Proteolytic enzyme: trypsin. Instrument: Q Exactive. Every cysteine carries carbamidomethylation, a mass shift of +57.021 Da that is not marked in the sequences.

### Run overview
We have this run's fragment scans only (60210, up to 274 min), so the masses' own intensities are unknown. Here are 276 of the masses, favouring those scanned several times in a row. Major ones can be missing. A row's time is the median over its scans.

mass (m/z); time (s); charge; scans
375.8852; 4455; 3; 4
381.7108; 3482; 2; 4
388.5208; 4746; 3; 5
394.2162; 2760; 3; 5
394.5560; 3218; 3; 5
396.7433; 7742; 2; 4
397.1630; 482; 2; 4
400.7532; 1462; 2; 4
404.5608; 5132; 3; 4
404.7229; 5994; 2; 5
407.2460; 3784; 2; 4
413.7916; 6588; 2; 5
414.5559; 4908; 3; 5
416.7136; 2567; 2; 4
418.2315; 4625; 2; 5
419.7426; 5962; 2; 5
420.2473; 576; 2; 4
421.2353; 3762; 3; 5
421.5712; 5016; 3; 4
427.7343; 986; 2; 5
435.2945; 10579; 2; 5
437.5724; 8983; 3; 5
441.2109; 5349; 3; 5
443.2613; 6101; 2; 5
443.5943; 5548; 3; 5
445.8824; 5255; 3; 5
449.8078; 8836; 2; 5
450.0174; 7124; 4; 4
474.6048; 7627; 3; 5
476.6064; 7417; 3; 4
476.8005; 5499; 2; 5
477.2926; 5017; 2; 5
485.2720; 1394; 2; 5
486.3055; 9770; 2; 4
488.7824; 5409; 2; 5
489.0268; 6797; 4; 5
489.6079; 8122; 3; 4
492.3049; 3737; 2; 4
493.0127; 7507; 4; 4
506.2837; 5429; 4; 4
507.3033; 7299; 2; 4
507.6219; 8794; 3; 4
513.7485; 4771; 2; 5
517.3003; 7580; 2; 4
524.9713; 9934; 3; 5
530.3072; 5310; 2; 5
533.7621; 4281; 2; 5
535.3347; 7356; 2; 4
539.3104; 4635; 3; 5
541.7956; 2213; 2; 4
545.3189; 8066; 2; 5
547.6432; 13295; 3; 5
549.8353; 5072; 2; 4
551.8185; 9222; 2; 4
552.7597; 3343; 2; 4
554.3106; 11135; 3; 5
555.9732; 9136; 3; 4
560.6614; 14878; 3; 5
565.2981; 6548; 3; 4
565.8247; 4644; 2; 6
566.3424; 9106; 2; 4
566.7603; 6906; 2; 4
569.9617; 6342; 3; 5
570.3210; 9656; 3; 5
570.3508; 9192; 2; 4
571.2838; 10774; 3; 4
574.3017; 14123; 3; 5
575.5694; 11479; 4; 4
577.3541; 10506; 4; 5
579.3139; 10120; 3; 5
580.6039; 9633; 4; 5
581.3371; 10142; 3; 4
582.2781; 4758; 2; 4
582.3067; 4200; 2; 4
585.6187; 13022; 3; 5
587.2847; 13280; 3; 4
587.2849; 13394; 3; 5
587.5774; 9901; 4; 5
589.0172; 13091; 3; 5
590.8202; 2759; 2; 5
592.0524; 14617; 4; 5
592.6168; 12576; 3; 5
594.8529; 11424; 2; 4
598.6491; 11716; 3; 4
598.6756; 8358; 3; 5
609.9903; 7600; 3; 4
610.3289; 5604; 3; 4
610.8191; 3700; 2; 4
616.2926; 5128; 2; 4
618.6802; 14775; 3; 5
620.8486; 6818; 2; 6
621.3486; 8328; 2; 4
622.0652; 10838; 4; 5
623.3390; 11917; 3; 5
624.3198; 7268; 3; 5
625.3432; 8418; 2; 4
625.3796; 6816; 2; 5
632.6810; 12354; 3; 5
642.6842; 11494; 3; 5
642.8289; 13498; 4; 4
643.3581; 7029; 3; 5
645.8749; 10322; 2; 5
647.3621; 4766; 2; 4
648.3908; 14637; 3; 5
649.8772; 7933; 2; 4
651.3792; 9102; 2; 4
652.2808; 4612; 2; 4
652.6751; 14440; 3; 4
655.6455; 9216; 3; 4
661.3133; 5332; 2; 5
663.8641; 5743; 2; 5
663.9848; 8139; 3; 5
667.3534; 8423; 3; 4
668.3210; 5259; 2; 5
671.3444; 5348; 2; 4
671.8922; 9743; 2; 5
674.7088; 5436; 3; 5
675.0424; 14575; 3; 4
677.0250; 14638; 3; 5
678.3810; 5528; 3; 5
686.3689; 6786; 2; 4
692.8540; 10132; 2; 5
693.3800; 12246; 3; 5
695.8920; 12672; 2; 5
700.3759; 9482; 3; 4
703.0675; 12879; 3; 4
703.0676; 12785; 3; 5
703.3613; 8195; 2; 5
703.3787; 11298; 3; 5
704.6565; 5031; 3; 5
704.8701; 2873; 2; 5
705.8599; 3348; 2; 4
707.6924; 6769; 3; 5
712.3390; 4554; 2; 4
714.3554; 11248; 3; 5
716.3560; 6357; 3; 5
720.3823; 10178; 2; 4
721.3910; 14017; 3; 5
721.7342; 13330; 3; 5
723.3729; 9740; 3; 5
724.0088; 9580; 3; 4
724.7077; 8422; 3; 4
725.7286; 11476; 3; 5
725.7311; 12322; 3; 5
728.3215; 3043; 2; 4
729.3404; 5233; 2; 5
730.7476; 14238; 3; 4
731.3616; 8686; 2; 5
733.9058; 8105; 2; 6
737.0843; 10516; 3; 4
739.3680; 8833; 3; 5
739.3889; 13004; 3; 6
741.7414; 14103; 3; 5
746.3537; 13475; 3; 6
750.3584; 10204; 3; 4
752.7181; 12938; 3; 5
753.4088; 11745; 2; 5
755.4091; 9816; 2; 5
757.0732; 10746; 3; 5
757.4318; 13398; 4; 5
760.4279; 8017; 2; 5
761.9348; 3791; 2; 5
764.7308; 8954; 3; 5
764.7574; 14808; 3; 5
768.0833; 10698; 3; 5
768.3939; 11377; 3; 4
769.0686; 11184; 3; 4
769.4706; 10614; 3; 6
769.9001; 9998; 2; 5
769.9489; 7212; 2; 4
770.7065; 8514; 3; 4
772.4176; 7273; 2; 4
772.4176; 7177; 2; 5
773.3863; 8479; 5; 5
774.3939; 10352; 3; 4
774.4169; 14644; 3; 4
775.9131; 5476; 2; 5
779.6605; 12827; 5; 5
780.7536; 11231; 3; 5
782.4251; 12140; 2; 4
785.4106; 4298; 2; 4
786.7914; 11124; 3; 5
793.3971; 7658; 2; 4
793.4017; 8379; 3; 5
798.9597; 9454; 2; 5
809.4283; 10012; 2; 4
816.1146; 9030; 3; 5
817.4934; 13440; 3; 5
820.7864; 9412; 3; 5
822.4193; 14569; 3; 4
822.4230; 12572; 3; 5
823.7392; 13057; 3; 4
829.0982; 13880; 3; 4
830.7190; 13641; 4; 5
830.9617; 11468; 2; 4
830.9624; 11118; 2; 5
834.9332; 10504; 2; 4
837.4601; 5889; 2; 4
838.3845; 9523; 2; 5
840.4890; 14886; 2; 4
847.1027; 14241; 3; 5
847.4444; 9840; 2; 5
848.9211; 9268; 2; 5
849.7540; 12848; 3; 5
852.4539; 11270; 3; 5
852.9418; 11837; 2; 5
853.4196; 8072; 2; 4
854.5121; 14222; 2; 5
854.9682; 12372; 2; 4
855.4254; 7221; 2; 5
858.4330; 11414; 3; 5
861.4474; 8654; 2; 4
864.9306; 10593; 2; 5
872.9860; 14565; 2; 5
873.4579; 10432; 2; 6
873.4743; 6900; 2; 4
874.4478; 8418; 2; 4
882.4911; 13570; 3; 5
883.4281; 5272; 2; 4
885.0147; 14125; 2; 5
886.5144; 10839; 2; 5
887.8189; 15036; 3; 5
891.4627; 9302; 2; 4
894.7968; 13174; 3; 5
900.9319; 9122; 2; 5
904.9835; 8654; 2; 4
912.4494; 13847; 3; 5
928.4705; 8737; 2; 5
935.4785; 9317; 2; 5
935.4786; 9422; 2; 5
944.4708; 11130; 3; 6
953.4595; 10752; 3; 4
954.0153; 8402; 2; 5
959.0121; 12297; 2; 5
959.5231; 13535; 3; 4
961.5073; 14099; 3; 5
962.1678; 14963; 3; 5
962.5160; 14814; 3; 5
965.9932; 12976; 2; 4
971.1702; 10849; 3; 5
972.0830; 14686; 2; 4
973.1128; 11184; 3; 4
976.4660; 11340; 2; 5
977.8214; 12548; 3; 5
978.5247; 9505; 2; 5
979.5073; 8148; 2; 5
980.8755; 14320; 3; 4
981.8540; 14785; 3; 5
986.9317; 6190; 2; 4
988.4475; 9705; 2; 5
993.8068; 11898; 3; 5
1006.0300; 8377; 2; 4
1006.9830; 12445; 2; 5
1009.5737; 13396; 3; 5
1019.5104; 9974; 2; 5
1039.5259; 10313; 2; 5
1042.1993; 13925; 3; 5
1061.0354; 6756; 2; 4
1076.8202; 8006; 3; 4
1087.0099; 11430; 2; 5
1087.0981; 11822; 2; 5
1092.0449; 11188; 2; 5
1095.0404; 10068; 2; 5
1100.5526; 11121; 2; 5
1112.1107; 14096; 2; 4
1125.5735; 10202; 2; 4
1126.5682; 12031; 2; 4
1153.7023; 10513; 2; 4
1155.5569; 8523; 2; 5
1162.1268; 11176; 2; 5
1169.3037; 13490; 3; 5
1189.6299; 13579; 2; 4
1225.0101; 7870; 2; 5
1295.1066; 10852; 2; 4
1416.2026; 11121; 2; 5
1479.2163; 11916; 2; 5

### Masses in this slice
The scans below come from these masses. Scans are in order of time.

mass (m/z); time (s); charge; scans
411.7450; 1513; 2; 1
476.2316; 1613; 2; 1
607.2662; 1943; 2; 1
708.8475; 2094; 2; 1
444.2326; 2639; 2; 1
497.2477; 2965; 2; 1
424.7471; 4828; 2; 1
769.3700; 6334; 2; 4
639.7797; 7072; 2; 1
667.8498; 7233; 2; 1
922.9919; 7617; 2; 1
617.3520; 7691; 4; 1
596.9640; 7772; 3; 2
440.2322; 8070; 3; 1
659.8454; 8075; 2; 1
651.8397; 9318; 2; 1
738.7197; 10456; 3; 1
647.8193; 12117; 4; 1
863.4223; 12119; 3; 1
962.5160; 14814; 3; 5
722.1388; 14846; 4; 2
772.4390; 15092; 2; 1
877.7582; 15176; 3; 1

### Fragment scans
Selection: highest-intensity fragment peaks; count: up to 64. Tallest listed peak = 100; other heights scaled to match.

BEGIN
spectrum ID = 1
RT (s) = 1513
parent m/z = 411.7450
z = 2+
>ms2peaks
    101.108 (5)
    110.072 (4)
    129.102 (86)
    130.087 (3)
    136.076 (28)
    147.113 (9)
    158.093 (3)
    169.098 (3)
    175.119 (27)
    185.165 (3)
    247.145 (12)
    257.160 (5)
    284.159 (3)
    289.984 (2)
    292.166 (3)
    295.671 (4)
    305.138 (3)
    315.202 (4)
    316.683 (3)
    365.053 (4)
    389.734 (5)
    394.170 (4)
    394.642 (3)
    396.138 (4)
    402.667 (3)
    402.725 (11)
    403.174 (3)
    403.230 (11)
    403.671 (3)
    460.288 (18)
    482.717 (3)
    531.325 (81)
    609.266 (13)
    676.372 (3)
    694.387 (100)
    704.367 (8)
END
Peaks accounted for: 101.108 a1, 136.076 imm(Y), 158.093 y1-NH3, 175.119 y1, 257.160 y2-NH3, 292.166 b2, 403.230 parent-NH3^2, 460.288 y4, 531.325 y5, 676.372 y6-H2O, 694.387 y6
Interpretation: KYASVVR (prob. 0.80); else other (prob. 0.20)

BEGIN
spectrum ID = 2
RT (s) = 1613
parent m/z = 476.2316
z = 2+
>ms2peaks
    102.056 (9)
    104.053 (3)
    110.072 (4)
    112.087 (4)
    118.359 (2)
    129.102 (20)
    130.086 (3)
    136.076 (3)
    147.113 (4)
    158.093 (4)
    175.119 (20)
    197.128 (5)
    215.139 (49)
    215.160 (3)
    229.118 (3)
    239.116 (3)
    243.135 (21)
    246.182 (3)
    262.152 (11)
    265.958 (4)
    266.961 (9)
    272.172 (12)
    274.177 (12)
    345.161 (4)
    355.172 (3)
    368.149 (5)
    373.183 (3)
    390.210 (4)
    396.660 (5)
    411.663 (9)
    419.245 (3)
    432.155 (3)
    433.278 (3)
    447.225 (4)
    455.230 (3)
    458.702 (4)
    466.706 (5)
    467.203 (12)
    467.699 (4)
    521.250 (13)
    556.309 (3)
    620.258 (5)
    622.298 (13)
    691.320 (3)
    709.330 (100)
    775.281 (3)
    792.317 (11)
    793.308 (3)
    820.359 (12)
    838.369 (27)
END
Peaks accounted for: 102.056 imm(E), 104.053 imm(M), 112.087 imm(R-NH3), 158.093 y1-NH3, 175.119 y1, 215.139 a2, 243.135 b2, 262.152 y2, 355.172 y6^2, 373.183 y3-NH3, 390.210 y3, 521.250 y4, 622.298 y5, 691.320 y6-H2O, 709.330 y6, 820.359 y7-H2O, 838.369 y7
Interpretation: LESTMQSR (prob. 0.99)

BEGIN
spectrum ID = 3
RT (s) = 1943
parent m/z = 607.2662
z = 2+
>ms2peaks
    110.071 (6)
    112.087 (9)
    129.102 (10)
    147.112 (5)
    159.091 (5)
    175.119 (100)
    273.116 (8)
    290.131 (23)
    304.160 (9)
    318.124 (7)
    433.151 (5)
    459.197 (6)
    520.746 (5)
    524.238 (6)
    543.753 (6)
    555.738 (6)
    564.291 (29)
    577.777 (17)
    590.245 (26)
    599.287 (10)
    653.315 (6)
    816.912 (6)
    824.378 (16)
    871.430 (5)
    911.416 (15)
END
Peaks accounted for: none made
Interpretation: unidentified

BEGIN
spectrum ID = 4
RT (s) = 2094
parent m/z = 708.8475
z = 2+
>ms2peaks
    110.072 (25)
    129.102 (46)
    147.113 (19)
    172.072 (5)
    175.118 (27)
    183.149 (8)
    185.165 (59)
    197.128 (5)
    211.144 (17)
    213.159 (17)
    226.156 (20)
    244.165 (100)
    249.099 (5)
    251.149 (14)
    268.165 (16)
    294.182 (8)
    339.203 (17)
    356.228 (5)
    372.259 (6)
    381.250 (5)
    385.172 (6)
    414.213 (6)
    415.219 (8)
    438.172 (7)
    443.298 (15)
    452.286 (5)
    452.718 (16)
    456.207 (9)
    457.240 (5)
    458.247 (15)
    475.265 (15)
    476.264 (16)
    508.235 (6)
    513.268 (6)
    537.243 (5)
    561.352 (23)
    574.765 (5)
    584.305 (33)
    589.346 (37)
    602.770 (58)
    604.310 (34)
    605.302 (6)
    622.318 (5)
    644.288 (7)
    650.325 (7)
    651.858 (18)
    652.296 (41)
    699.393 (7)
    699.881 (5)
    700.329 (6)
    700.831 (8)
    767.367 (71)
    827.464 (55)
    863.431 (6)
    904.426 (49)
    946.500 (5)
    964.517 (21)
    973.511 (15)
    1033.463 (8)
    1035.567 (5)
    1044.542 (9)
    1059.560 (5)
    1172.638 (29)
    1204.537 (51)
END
Peaks accounted for: 110.072 imm(H), 172.072 internal-GN, 175.118 y1, 185.165 a2, 213.159 b2, 438.172 internal-GNEH, 452.718 y7^2, 475.265 y4, 508.235 y8-H2O^2, 513.268 b5, 602.770 y10^2, 604.310 y5, 650.325 b6, 652.296 y11^2, 700.329 parent-NH3^2, 700.831 parent-NH3^2+i, 767.367 y6, 904.426 y7, 1033.463 y8, 1204.537 y10
Interpretation: IVGNEHYETAQR (prob. 0.99)

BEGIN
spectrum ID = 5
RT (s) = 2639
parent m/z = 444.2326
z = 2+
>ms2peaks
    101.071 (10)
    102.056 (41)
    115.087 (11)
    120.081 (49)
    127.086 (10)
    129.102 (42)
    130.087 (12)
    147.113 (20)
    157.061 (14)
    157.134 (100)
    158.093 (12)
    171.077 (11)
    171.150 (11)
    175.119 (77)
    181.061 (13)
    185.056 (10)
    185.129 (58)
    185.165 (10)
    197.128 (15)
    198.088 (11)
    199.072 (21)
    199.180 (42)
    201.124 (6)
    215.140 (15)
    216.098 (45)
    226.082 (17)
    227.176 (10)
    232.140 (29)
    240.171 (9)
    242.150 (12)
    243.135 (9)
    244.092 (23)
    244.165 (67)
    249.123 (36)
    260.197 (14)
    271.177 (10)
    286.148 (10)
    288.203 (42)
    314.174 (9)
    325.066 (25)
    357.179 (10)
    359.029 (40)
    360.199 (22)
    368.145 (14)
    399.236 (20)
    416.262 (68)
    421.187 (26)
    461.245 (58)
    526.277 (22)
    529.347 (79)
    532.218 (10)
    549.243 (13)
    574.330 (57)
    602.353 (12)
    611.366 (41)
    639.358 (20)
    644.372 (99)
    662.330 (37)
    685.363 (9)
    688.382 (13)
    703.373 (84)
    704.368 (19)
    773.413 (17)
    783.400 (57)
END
Peaks accounted for: none made
Interpretation: no peptide assigned

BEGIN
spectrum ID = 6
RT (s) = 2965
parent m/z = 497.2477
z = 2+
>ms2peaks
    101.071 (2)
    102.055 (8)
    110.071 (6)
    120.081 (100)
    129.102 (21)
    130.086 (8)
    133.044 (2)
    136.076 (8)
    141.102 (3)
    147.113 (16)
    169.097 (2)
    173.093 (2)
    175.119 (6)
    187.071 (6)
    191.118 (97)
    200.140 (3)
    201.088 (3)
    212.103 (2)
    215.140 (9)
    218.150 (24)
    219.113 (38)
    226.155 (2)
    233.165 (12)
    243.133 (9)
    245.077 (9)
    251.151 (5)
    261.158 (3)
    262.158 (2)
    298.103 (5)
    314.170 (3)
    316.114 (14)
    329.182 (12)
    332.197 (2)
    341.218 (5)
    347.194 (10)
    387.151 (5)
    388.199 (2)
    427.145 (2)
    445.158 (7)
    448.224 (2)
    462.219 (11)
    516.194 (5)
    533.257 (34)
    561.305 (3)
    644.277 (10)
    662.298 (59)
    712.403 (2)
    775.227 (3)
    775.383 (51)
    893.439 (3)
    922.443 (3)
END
Peaks accounted for: 102.055 imm(E), 120.081 imm(F), 129.102 y1-H2O, 130.086 y1-NH3, 147.113 y1, 173.093 internal-EA-CO, 187.071 internal-AD, 191.118 a2, 200.140 y2-H2O, 201.088 internal-EA, 215.140 internal-IE-CO, 218.150 y2, 219.113 b2, 233.165 internal-FI-CO, 243.133 internal-IE, 245.077 internal-DE, 261.158 internal-FI, 298.103 internal-EAD-H2O, 314.170 internal-IEA, 316.114 internal-EAD, 329.182 y3-H2O, 332.197 b3, 347.194 y3, 387.151 internal-ADEA, 388.199 y7^2, 445.158 internal-EADE, 462.219 y4, 533.257 y5, 662.298 y6, 775.383 y7
Interpretation: AFIEADEAK (prob. 0.99)

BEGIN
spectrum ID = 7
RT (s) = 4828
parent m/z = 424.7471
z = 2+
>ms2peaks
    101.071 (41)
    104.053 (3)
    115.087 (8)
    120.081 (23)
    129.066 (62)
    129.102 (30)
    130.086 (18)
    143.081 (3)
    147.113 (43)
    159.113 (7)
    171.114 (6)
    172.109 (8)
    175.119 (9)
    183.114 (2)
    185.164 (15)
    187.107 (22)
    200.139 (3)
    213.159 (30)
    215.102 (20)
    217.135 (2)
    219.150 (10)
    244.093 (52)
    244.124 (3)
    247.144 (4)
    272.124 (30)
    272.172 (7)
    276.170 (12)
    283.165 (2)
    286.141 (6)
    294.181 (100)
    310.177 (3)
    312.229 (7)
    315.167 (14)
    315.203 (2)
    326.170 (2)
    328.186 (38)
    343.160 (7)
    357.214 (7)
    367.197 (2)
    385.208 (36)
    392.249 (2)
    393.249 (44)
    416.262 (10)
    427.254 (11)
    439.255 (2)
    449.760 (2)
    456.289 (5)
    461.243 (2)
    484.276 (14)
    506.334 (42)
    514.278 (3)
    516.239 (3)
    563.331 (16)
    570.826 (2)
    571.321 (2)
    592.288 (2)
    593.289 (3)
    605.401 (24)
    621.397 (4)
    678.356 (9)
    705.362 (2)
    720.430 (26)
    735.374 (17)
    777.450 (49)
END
Peaks accounted for: 101.071 a2, 120.081 imm(F), 129.066 b2, 129.102 y1-H2O, 130.086 y1-NH3, 147.113 y1, 185.164 internal-VL-CO, 187.107 internal-DV-CO, 213.159 internal-VL, 215.102 internal-DV, 219.150 internal-VF-CO, 244.093 b3, 247.144 internal-VF, 272.124 internal-GDV, 276.170 y2-H2O, 294.181 y2, 312.229 internal-VLV, 315.167 a4, 328.186 internal-DVL, 343.160 b4, 385.208 internal-GDVL, 393.249 y3, 427.254 internal-DVLV, 506.334 y4, 605.401 y5, 720.430 y6, 777.450 y7
Interpretation: AGDVLVFK (prob. 0.99)

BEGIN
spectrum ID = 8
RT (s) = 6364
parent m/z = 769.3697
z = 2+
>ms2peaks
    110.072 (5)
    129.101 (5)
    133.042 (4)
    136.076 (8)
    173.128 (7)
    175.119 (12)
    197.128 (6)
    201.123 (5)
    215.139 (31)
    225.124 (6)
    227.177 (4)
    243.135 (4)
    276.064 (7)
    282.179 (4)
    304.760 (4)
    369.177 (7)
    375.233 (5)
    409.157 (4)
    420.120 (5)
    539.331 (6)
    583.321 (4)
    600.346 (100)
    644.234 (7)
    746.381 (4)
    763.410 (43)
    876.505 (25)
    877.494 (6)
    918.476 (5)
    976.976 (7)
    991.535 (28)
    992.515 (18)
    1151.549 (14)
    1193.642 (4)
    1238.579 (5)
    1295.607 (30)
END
Peaks accounted for: 133.042 imm(C(cam)), 136.076 imm(Y), 173.128 internal-SL-CO, 175.119 y1, 201.123 internal-SL, 215.139 a2, 225.124 b2-H2O, 243.135 b2, 276.064 internal-CD, 369.177 b4-H2O, 375.233 y3, 420.120 internal-GSCD, 583.321 y5-NH3, 600.346 y5, 644.234 b6-H2O, 746.381 y6-NH3, 763.410 y6, 876.505 y7, 991.535 y8, 1151.549 y9, 1238.579 y10, 1295.607 y11
Interpretation: ELGSCDLYPQSLR (prob. 0.99)

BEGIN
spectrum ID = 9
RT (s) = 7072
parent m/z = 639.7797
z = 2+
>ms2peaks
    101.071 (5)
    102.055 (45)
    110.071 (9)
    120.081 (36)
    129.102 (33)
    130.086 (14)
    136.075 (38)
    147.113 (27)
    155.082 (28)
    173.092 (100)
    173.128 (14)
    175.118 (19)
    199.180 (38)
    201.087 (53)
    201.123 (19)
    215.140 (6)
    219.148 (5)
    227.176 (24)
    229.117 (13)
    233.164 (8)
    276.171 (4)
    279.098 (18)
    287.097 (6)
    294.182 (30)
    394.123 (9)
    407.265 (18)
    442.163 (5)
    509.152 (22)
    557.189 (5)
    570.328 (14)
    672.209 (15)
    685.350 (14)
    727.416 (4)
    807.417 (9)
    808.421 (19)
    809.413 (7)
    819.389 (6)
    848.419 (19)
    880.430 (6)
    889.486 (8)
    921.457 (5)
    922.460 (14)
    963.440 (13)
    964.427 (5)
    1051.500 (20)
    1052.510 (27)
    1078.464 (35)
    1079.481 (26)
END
Peaks accounted for: 102.055 imm(E), 120.081 imm(F), 129.102 y1-H2O, 130.086 y1-NH3, 136.075 imm(Y), 147.113 y1, 173.092 a2, 201.087 b2, 276.171 y2-H2O, 279.098 internal-DY, 294.182 y2, 394.123 internal-DDY, 407.265 y3, 442.163 internal-YDY, 509.152 internal-DDYD, 557.189 internal-DYDY, 570.328 y4, 685.350 y5, 848.419 y6, 963.440 y7, 1078.464 y8
Interpretation: AEDDYDYLFK (prob. 0.99)

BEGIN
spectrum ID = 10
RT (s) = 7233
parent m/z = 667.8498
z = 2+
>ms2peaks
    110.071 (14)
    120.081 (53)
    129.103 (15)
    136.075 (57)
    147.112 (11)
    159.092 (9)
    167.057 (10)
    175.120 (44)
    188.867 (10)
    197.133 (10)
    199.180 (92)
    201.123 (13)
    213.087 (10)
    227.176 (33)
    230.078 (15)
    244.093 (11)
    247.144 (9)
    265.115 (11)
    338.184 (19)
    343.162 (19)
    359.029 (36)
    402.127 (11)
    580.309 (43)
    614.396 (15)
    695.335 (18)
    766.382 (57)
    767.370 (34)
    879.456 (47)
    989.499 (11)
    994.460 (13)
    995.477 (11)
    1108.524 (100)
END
Peaks accounted for: 136.075 imm(Y), 175.120 y1, 199.180 a2, 227.176 b2, 230.078 internal-ND, 338.184 y2, 343.162 internal-IND, 580.309 y4, 695.335 y5, 766.382 y6, 879.456 y7, 1108.524 y9
Interpretation: LINDLADIEYR (prob. 0.99)

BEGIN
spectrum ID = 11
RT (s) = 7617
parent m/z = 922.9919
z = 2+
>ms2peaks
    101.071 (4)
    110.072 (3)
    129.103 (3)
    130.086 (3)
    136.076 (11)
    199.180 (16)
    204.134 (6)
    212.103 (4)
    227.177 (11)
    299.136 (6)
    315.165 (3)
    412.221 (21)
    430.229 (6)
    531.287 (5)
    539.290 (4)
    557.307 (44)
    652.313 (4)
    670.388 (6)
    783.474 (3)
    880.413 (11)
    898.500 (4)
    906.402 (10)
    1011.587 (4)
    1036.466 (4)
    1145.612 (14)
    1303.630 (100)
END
Peaks accounted for: 101.071 imm(Q), 129.103 y1-H2O, 130.086 y1-NH3, 136.076 imm(Y), 199.180 a2, 204.134 y2, 227.177 b2, 315.165 y4-NH3, 557.307 y6, 670.388 y7, 783.474 y8, 898.500 y9, 1011.587 y10
Interpretation: IIYSGGQDLDILPQGAGK (prob. 0.90)

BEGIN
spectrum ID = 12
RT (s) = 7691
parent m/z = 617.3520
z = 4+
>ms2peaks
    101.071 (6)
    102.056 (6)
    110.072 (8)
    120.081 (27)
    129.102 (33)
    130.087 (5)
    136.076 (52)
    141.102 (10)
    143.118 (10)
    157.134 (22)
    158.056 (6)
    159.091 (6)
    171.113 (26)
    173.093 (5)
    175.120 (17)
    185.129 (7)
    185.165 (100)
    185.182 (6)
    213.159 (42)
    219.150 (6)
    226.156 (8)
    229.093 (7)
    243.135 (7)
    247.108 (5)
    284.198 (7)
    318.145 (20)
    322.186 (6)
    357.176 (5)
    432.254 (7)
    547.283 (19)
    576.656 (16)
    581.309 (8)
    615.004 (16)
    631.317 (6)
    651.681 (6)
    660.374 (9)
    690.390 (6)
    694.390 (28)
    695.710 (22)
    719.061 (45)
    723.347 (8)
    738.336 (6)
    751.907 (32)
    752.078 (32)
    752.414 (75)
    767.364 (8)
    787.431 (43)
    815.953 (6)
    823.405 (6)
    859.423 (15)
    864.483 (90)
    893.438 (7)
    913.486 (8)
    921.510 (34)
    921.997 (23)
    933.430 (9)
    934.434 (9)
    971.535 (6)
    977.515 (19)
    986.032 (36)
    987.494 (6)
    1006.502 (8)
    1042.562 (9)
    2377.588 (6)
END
Peaks accounted for: 101.071 imm(Q), 102.056 imm(E), 136.076 imm(Y), 143.118 internal-VA-CO, 157.134 internal-AI-CO, 171.113 internal-VA, 175.120 y1, 185.129 internal-AI, 185.165 a2, 213.159 b2, 226.156 internal-PK, 243.135 internal-IE, 284.198 internal-IVA, 318.145 internal-PYG, 357.176 internal-IEN, 576.656 y15^3, 581.309 y10^2, 694.390 y12^2, 719.061 y19^3, 751.907 y13^2, 752.078 y20^3, 752.414 y20^3+i, 815.953 y14^2, 864.483 y15^2, 921.510 y16^2, 977.515 y17-NH3^2, 986.032 y17^2, 1042.562 y18^2
Interpretation: VIVAIENPKDIIVQSARPYGQR (prob. 0.99)

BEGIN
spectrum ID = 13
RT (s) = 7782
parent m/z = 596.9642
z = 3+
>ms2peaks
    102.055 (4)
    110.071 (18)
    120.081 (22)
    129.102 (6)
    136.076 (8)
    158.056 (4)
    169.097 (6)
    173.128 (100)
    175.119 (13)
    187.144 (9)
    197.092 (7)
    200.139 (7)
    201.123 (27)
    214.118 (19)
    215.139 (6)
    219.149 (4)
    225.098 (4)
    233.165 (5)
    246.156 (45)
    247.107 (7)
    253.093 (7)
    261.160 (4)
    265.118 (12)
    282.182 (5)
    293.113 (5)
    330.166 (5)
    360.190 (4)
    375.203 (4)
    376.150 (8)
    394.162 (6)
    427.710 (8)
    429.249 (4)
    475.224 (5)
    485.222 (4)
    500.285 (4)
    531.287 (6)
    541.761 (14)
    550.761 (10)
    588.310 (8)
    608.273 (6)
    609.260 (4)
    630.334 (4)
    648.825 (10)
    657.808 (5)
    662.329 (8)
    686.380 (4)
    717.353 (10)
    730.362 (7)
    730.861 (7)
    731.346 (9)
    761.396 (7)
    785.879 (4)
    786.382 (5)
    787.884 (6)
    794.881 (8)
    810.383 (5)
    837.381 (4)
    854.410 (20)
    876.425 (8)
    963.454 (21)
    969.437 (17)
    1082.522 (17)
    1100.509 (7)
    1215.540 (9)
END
Peaks accounted for: 102.055 imm(E), 110.071 imm(H), 120.081 imm(F), 175.119 y1, 197.092 b2-NH3, 214.118 b2, 375.203 internal-NLF, 531.287 y4, 550.761 y9^2, 608.273 y10^2, 657.808 y11^2, 662.329 y5, 731.346 y12^2, 761.396 y6, 787.884 y13^2, 876.425 y7, 963.454 y8, 1100.509 y9, 1215.540 y10
Interpretation: VNLFVDHSDVMNLER via the M+1 peak (prob. 0.99)

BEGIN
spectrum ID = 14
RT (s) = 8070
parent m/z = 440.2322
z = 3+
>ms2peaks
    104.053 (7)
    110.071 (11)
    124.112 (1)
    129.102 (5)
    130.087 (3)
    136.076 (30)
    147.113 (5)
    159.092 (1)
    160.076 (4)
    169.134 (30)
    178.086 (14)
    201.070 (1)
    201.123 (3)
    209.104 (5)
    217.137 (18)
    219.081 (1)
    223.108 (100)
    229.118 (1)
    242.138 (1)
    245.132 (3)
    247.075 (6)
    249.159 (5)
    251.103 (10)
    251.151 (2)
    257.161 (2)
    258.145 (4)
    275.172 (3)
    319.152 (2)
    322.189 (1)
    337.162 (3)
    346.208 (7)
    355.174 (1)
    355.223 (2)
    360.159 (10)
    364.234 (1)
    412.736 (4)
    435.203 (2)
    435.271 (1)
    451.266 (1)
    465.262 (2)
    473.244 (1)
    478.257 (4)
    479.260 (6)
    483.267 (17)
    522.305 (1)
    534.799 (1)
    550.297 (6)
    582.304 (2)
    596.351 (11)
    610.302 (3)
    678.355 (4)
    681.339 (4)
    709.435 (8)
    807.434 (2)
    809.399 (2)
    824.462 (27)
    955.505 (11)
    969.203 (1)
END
Peaks accounted for: 104.053 imm(M), 110.071 imm(H), 129.102 y1-H2O, 130.087 y1-NH3, 136.076 imm(Y), 147.113 y1, 201.123 internal-DL-CO, 209.104 internal-HA, 217.137 internal-LM-CO, 219.081 internal-MD-CO, 223.108 a2, 229.118 internal-DL, 242.138 y4^2, 245.132 internal-LM, 247.075 internal-MD, 251.103 b2, 251.151 internal-LH, 257.161 y2-H2O, 258.145 y2-NH3, 275.172 y2, 322.189 internal-LHA, 337.162 internal-HAQ, 346.208 y3, 355.223 y6^2, 360.159 internal-LMD, 364.234 internal-LLH, 412.736 y7^2, 435.271 internal-LLHA, 473.244 internal-LMDL, 478.257 y8^2, 479.260 internal-DLLH, 483.267 y4, 534.799 y9^2, 596.351 y5, 709.435 y6, 807.434 y7-NH3, 824.462 y7, 955.505 y8
Interpretation: SYLMDLLHAQK (prob. 0.99)

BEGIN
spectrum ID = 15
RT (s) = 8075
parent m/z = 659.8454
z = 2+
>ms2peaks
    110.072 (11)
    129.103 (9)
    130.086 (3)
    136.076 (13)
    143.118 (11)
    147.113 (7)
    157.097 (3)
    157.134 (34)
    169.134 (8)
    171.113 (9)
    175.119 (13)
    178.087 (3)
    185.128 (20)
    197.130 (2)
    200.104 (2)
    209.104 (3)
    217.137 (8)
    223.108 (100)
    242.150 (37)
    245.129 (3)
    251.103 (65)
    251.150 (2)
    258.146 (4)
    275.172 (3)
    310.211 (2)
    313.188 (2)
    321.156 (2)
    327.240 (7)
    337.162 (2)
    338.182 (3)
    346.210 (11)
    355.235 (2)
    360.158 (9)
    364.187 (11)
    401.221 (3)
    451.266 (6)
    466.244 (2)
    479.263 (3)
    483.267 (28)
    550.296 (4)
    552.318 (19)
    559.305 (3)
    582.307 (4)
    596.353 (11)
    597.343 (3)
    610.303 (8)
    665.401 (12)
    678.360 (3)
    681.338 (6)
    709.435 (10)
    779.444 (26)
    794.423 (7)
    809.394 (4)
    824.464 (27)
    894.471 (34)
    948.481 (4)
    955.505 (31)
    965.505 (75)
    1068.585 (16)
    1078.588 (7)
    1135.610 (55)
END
The same neutral mass as scan 14, in a different charge state and at about the same time. The peaks in common include scan 14's y1, y2, y3, y4, y5, y6, y7 and y8.
Peaks accounted for: 110.072 imm(H), 129.103 y1-H2O, 130.086 y1-NH3, 136.076 imm(Y), 147.113 y1, 200.104 internal-AQ, 209.104 internal-HA, 223.108 a2, 251.103 b2, 251.150 internal-LH, 258.146 y2-NH3, 275.172 y2, 337.162 internal-HAQ, 346.210 y3, 360.158 internal-LMD, 364.187 b3, 466.244 y4-NH3, 479.263 internal-DLLH, 483.267 y4, 596.353 y5, 709.435 y6, 824.464 y7, 955.505 y8, 1068.585 y9
Interpretation: SYLMDLLHAQK (prob. 0.99)

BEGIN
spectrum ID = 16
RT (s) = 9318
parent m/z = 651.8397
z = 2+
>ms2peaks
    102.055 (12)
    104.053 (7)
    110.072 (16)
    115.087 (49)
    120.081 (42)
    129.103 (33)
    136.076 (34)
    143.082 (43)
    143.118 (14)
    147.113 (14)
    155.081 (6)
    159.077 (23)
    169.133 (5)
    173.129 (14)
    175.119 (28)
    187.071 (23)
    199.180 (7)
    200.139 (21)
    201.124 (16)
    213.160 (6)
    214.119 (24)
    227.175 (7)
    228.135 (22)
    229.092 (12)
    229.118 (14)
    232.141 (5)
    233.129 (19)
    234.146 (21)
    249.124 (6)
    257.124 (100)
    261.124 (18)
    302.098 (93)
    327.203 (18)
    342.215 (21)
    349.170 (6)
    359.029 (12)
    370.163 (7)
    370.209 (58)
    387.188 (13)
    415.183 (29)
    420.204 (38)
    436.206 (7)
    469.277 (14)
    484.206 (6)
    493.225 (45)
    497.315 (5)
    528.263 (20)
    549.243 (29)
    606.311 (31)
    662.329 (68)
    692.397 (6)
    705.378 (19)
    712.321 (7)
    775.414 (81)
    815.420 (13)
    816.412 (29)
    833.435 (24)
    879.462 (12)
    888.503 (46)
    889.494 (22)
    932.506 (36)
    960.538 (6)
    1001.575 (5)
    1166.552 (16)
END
Peaks accounted for: 102.055 imm(E), 104.053 imm(M), 159.077 a2, 175.119 y1, 187.071 b2, 232.141 y2, 302.098 b3, 387.188 a4, 415.183 b4, 420.204 y4, 528.263 b5, 549.243 y5, 662.329 y6, 775.414 y7, 888.503 y8, 1001.575 y9
Interpretation: DADLLILEGMGR (prob. 0.99)

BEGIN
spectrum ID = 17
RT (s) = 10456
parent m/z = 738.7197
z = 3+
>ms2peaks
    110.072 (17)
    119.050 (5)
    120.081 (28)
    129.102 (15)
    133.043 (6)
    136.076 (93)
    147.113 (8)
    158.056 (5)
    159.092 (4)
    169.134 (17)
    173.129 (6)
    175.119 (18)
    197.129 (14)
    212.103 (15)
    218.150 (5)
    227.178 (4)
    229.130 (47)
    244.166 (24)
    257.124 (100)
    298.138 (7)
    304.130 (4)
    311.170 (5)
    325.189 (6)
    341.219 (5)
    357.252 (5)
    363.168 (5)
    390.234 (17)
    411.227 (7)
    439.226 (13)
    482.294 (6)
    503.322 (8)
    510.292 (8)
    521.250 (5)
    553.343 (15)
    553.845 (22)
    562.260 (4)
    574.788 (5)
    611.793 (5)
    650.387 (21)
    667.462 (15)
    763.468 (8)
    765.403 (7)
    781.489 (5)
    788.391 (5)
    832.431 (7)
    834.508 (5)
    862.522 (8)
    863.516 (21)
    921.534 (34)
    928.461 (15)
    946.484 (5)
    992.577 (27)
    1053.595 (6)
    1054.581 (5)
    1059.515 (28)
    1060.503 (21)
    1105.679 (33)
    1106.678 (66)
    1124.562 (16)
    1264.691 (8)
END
Peaks accounted for: 120.081 imm(F), 129.102 y1-H2O, 136.076 imm(Y), 147.113 y1, 169.134 a2, 197.129 b2, 218.150 y2, 298.138 internal-PEA, 390.234 y4, 411.227 internal-PEAL, 482.294 a5, 503.322 y5, 510.292 b5, 650.387 y6, 763.468 y7, 834.508 y8, 921.534 y9, 992.577 y10, 1059.515 b11
Interpretation: VPEALYGGTGNYASALFLTAAK (prob. 0.99)

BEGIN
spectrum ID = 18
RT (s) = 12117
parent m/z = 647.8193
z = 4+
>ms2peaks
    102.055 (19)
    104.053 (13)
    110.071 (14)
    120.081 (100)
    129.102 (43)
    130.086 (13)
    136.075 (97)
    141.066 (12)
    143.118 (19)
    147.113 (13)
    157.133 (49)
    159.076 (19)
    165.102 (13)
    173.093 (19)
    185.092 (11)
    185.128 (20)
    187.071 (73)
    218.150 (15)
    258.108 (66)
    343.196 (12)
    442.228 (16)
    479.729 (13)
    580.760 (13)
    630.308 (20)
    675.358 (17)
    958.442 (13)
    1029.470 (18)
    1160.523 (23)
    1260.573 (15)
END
Peaks accounted for: 102.055 imm(E), 104.053 imm(M), 110.071 imm(H), 129.102 y1-H2O, 130.086 y1-NH3, 147.113 y1, 157.133 internal-AI-CO, 159.076 a2, 173.093 internal-TA, 185.128 internal-AI, 187.071 b2, 218.150 y2, 258.108 b3, 442.228 b5, 479.729 y9^2, 580.760 y11^2, 630.308 y12^2, 958.442 y9, 1029.470 y10, 1160.523 y11
Interpretation: GEAIAIGIAEMTTAVMATCDHGAVAK (prob. 0.90)

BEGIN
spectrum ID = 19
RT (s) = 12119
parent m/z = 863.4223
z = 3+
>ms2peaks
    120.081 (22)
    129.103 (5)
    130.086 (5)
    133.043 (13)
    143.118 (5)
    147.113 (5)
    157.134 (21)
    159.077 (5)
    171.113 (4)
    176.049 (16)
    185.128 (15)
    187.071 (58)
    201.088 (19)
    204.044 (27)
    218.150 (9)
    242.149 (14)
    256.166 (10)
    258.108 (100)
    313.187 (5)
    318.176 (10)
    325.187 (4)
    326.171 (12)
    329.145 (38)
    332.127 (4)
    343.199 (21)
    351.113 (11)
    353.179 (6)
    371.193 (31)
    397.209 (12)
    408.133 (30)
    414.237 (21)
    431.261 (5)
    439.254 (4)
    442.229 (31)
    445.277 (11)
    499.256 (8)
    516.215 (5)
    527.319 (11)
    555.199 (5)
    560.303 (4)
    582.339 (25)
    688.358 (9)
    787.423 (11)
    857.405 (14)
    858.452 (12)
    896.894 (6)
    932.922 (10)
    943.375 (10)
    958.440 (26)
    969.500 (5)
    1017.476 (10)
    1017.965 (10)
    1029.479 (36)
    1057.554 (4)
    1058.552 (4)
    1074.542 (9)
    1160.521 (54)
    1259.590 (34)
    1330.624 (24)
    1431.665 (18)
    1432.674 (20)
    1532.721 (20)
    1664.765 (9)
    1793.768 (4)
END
The same neutral mass as scan 18, at another charge and at about the same time. Shared peaks include that scan's b2, b3, b5, y1, y2, y9, y10 and y11.
Peaks accounted for: 129.103 y1-H2O, 130.086 y1-NH3, 133.043 imm(C(cam)), 143.118 internal-IG-CO, 147.113 y1, 157.134 internal-AI-CO, 159.077 a2, 171.113 internal-IG, 185.128 internal-AI, 187.071 b2, 201.088 internal-EA, 218.150 y2, 242.149 internal-AIG, 256.166 internal-AIA, 258.108 b3, 332.127 internal-AEM, 343.199 a4, 353.179 b4-H2O, 371.193 b4, 414.237 a5, 442.229 b5, 445.277 y5, 582.339 y6, 958.440 y9, 1017.476 y20^2, 1029.479 y10, 1160.521 y11, 1259.590 y12, 1330.624 y13, 1431.665 y14, 1432.674 y14+i, 1532.721 y15
Interpretation: GEAIAIGIAEMTTAVMATCDHGAVAK (prob. 0.99)

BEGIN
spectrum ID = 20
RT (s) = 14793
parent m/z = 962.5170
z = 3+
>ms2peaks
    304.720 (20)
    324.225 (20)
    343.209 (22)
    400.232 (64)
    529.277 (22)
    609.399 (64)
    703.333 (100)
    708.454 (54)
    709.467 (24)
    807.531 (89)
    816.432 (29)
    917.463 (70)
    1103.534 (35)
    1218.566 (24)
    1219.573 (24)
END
Peaks accounted for: 324.225 internal-PIL, 343.209 y3, 400.232 y4, 529.277 y5, 609.399 b6, 703.333 y7, 708.454 b7, 807.531 b8, 816.432 y8, 917.463 y9, 1103.534 y10, 1218.566 y11, 1219.573 y11+i
Interpretation: VPILSVVVPVLTTDSFDWTISSEGPAR (prob. 0.90)

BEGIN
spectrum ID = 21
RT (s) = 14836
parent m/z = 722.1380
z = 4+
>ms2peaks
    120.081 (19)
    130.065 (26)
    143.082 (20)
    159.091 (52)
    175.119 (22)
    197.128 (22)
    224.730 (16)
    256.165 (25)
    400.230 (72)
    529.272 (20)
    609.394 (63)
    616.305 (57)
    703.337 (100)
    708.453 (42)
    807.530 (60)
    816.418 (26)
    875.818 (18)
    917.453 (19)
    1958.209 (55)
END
Same neutral mass as scan 20, at another charge. Shared peaks include scan 20's b6, b8, y4, y5, y7 and y8.
Peaks accounted for: 120.081 imm(F), 159.091 imm(W), 175.119 y1, 197.128 b2, 400.230 y4, 529.272 y5, 609.394 b6, 616.305 y6, 703.337 y7, 807.530 b8, 816.418 y8
Interpretation: VPILSVVVPVLTTDSFDWTISSEGPAR (prob. 0.90)

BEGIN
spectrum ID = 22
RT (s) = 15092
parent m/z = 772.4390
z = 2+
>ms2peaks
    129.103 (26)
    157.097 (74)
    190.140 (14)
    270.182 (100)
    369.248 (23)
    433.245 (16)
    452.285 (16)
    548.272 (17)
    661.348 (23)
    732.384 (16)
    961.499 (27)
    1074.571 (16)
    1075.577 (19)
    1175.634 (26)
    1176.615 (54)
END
Peaks accounted for: 129.103 a1, 157.097 b1, 270.182 b2, 369.248 b3, 433.245 y4, 452.285 b4-H2O, 548.272 y5, 661.348 y6, 732.384 y7, 961.499 y9, 1074.571 y10, 1075.577 y10+i, 1175.634 y11
Interpretation: (+43.01)-ILVTLTQALDSQAK (prob. 0.90)

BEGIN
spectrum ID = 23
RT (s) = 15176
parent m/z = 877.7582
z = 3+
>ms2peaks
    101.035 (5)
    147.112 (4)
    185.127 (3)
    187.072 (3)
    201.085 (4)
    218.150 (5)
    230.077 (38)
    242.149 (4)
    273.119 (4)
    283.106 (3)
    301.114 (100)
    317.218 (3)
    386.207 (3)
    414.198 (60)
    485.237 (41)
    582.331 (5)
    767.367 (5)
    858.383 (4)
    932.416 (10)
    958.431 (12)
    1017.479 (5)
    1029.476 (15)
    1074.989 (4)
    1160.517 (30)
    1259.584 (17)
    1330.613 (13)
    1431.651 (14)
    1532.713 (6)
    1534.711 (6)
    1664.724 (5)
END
Relative to scan 18, the neutral mass is about 43.00 Da heavier. Shared peaks include that scan's y1, y2, y9, y10 and y11. Shifted by that mass: scan 18's b2 to 230.077, b3 to 301.114, b5 to 485.237.
Peaks accounted for: 101.035 b1, 147.112 y1, 185.127 internal-AI, 201.085 internal-EA, 218.150 y2, 230.077 b2, 242.149 internal-AIG, 273.119 a3, 283.106 b3-H2O, 301.114 b3, 317.218 y3, 414.198 b4, 485.237 b5, 582.331 y6, 932.416 y18^2, 958.431 y9, 1017.479 y20^2, 1029.476 y10, 1160.517 y11, 1259.584 y12, 1330.613 y13, 1431.651 y14, 1532.713 y15
Interpretation: (+43.01)-GEAIAIGIAEMTTAVMATCDHGAVAK (prob. 0.90)

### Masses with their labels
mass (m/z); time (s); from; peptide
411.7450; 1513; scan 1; KYASVVR (uncertain)
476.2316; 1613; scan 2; LESTMQSR
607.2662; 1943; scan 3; not assigned
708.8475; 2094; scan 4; IVGNEHYETAQR
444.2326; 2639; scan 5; not assigned
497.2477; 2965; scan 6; AFIEADEAK
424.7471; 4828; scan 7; AGDVLVFK
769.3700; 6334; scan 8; ELGSCDLYPQSLR
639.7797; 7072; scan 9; AEDDYDYLFK
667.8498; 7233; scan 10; LINDLADIEYR
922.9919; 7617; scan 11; IIYSGGQDLDILPQGAGK
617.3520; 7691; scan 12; VIVAIENPKDIIVQSARPYGQR
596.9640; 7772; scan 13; VNLFVDHSDVMNLER via the M+1 peak
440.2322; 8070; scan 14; SYLMDLLHAQK
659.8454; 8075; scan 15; SYLMDLLHAQK
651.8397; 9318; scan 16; DADLLILEGMGR
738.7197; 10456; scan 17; VPEALYGGTGNYASALFLTAAK
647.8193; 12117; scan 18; GEAIAIGIAEMTTAVMATCDHGAVAK
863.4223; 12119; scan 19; GEAIAIGIAEMTTAVMATCDHGAVAK
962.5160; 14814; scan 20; VPILSVVVPVLTTDSFDWTISSEGPAR
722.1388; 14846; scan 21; VPILSVVVPVLTTDSFDWTISSEGPAR
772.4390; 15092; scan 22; (+43.01)-ILVTLTQALDSQAK
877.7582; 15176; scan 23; (+43.01)-GEAIAIGIAEMTTAVMATCDHGAVAK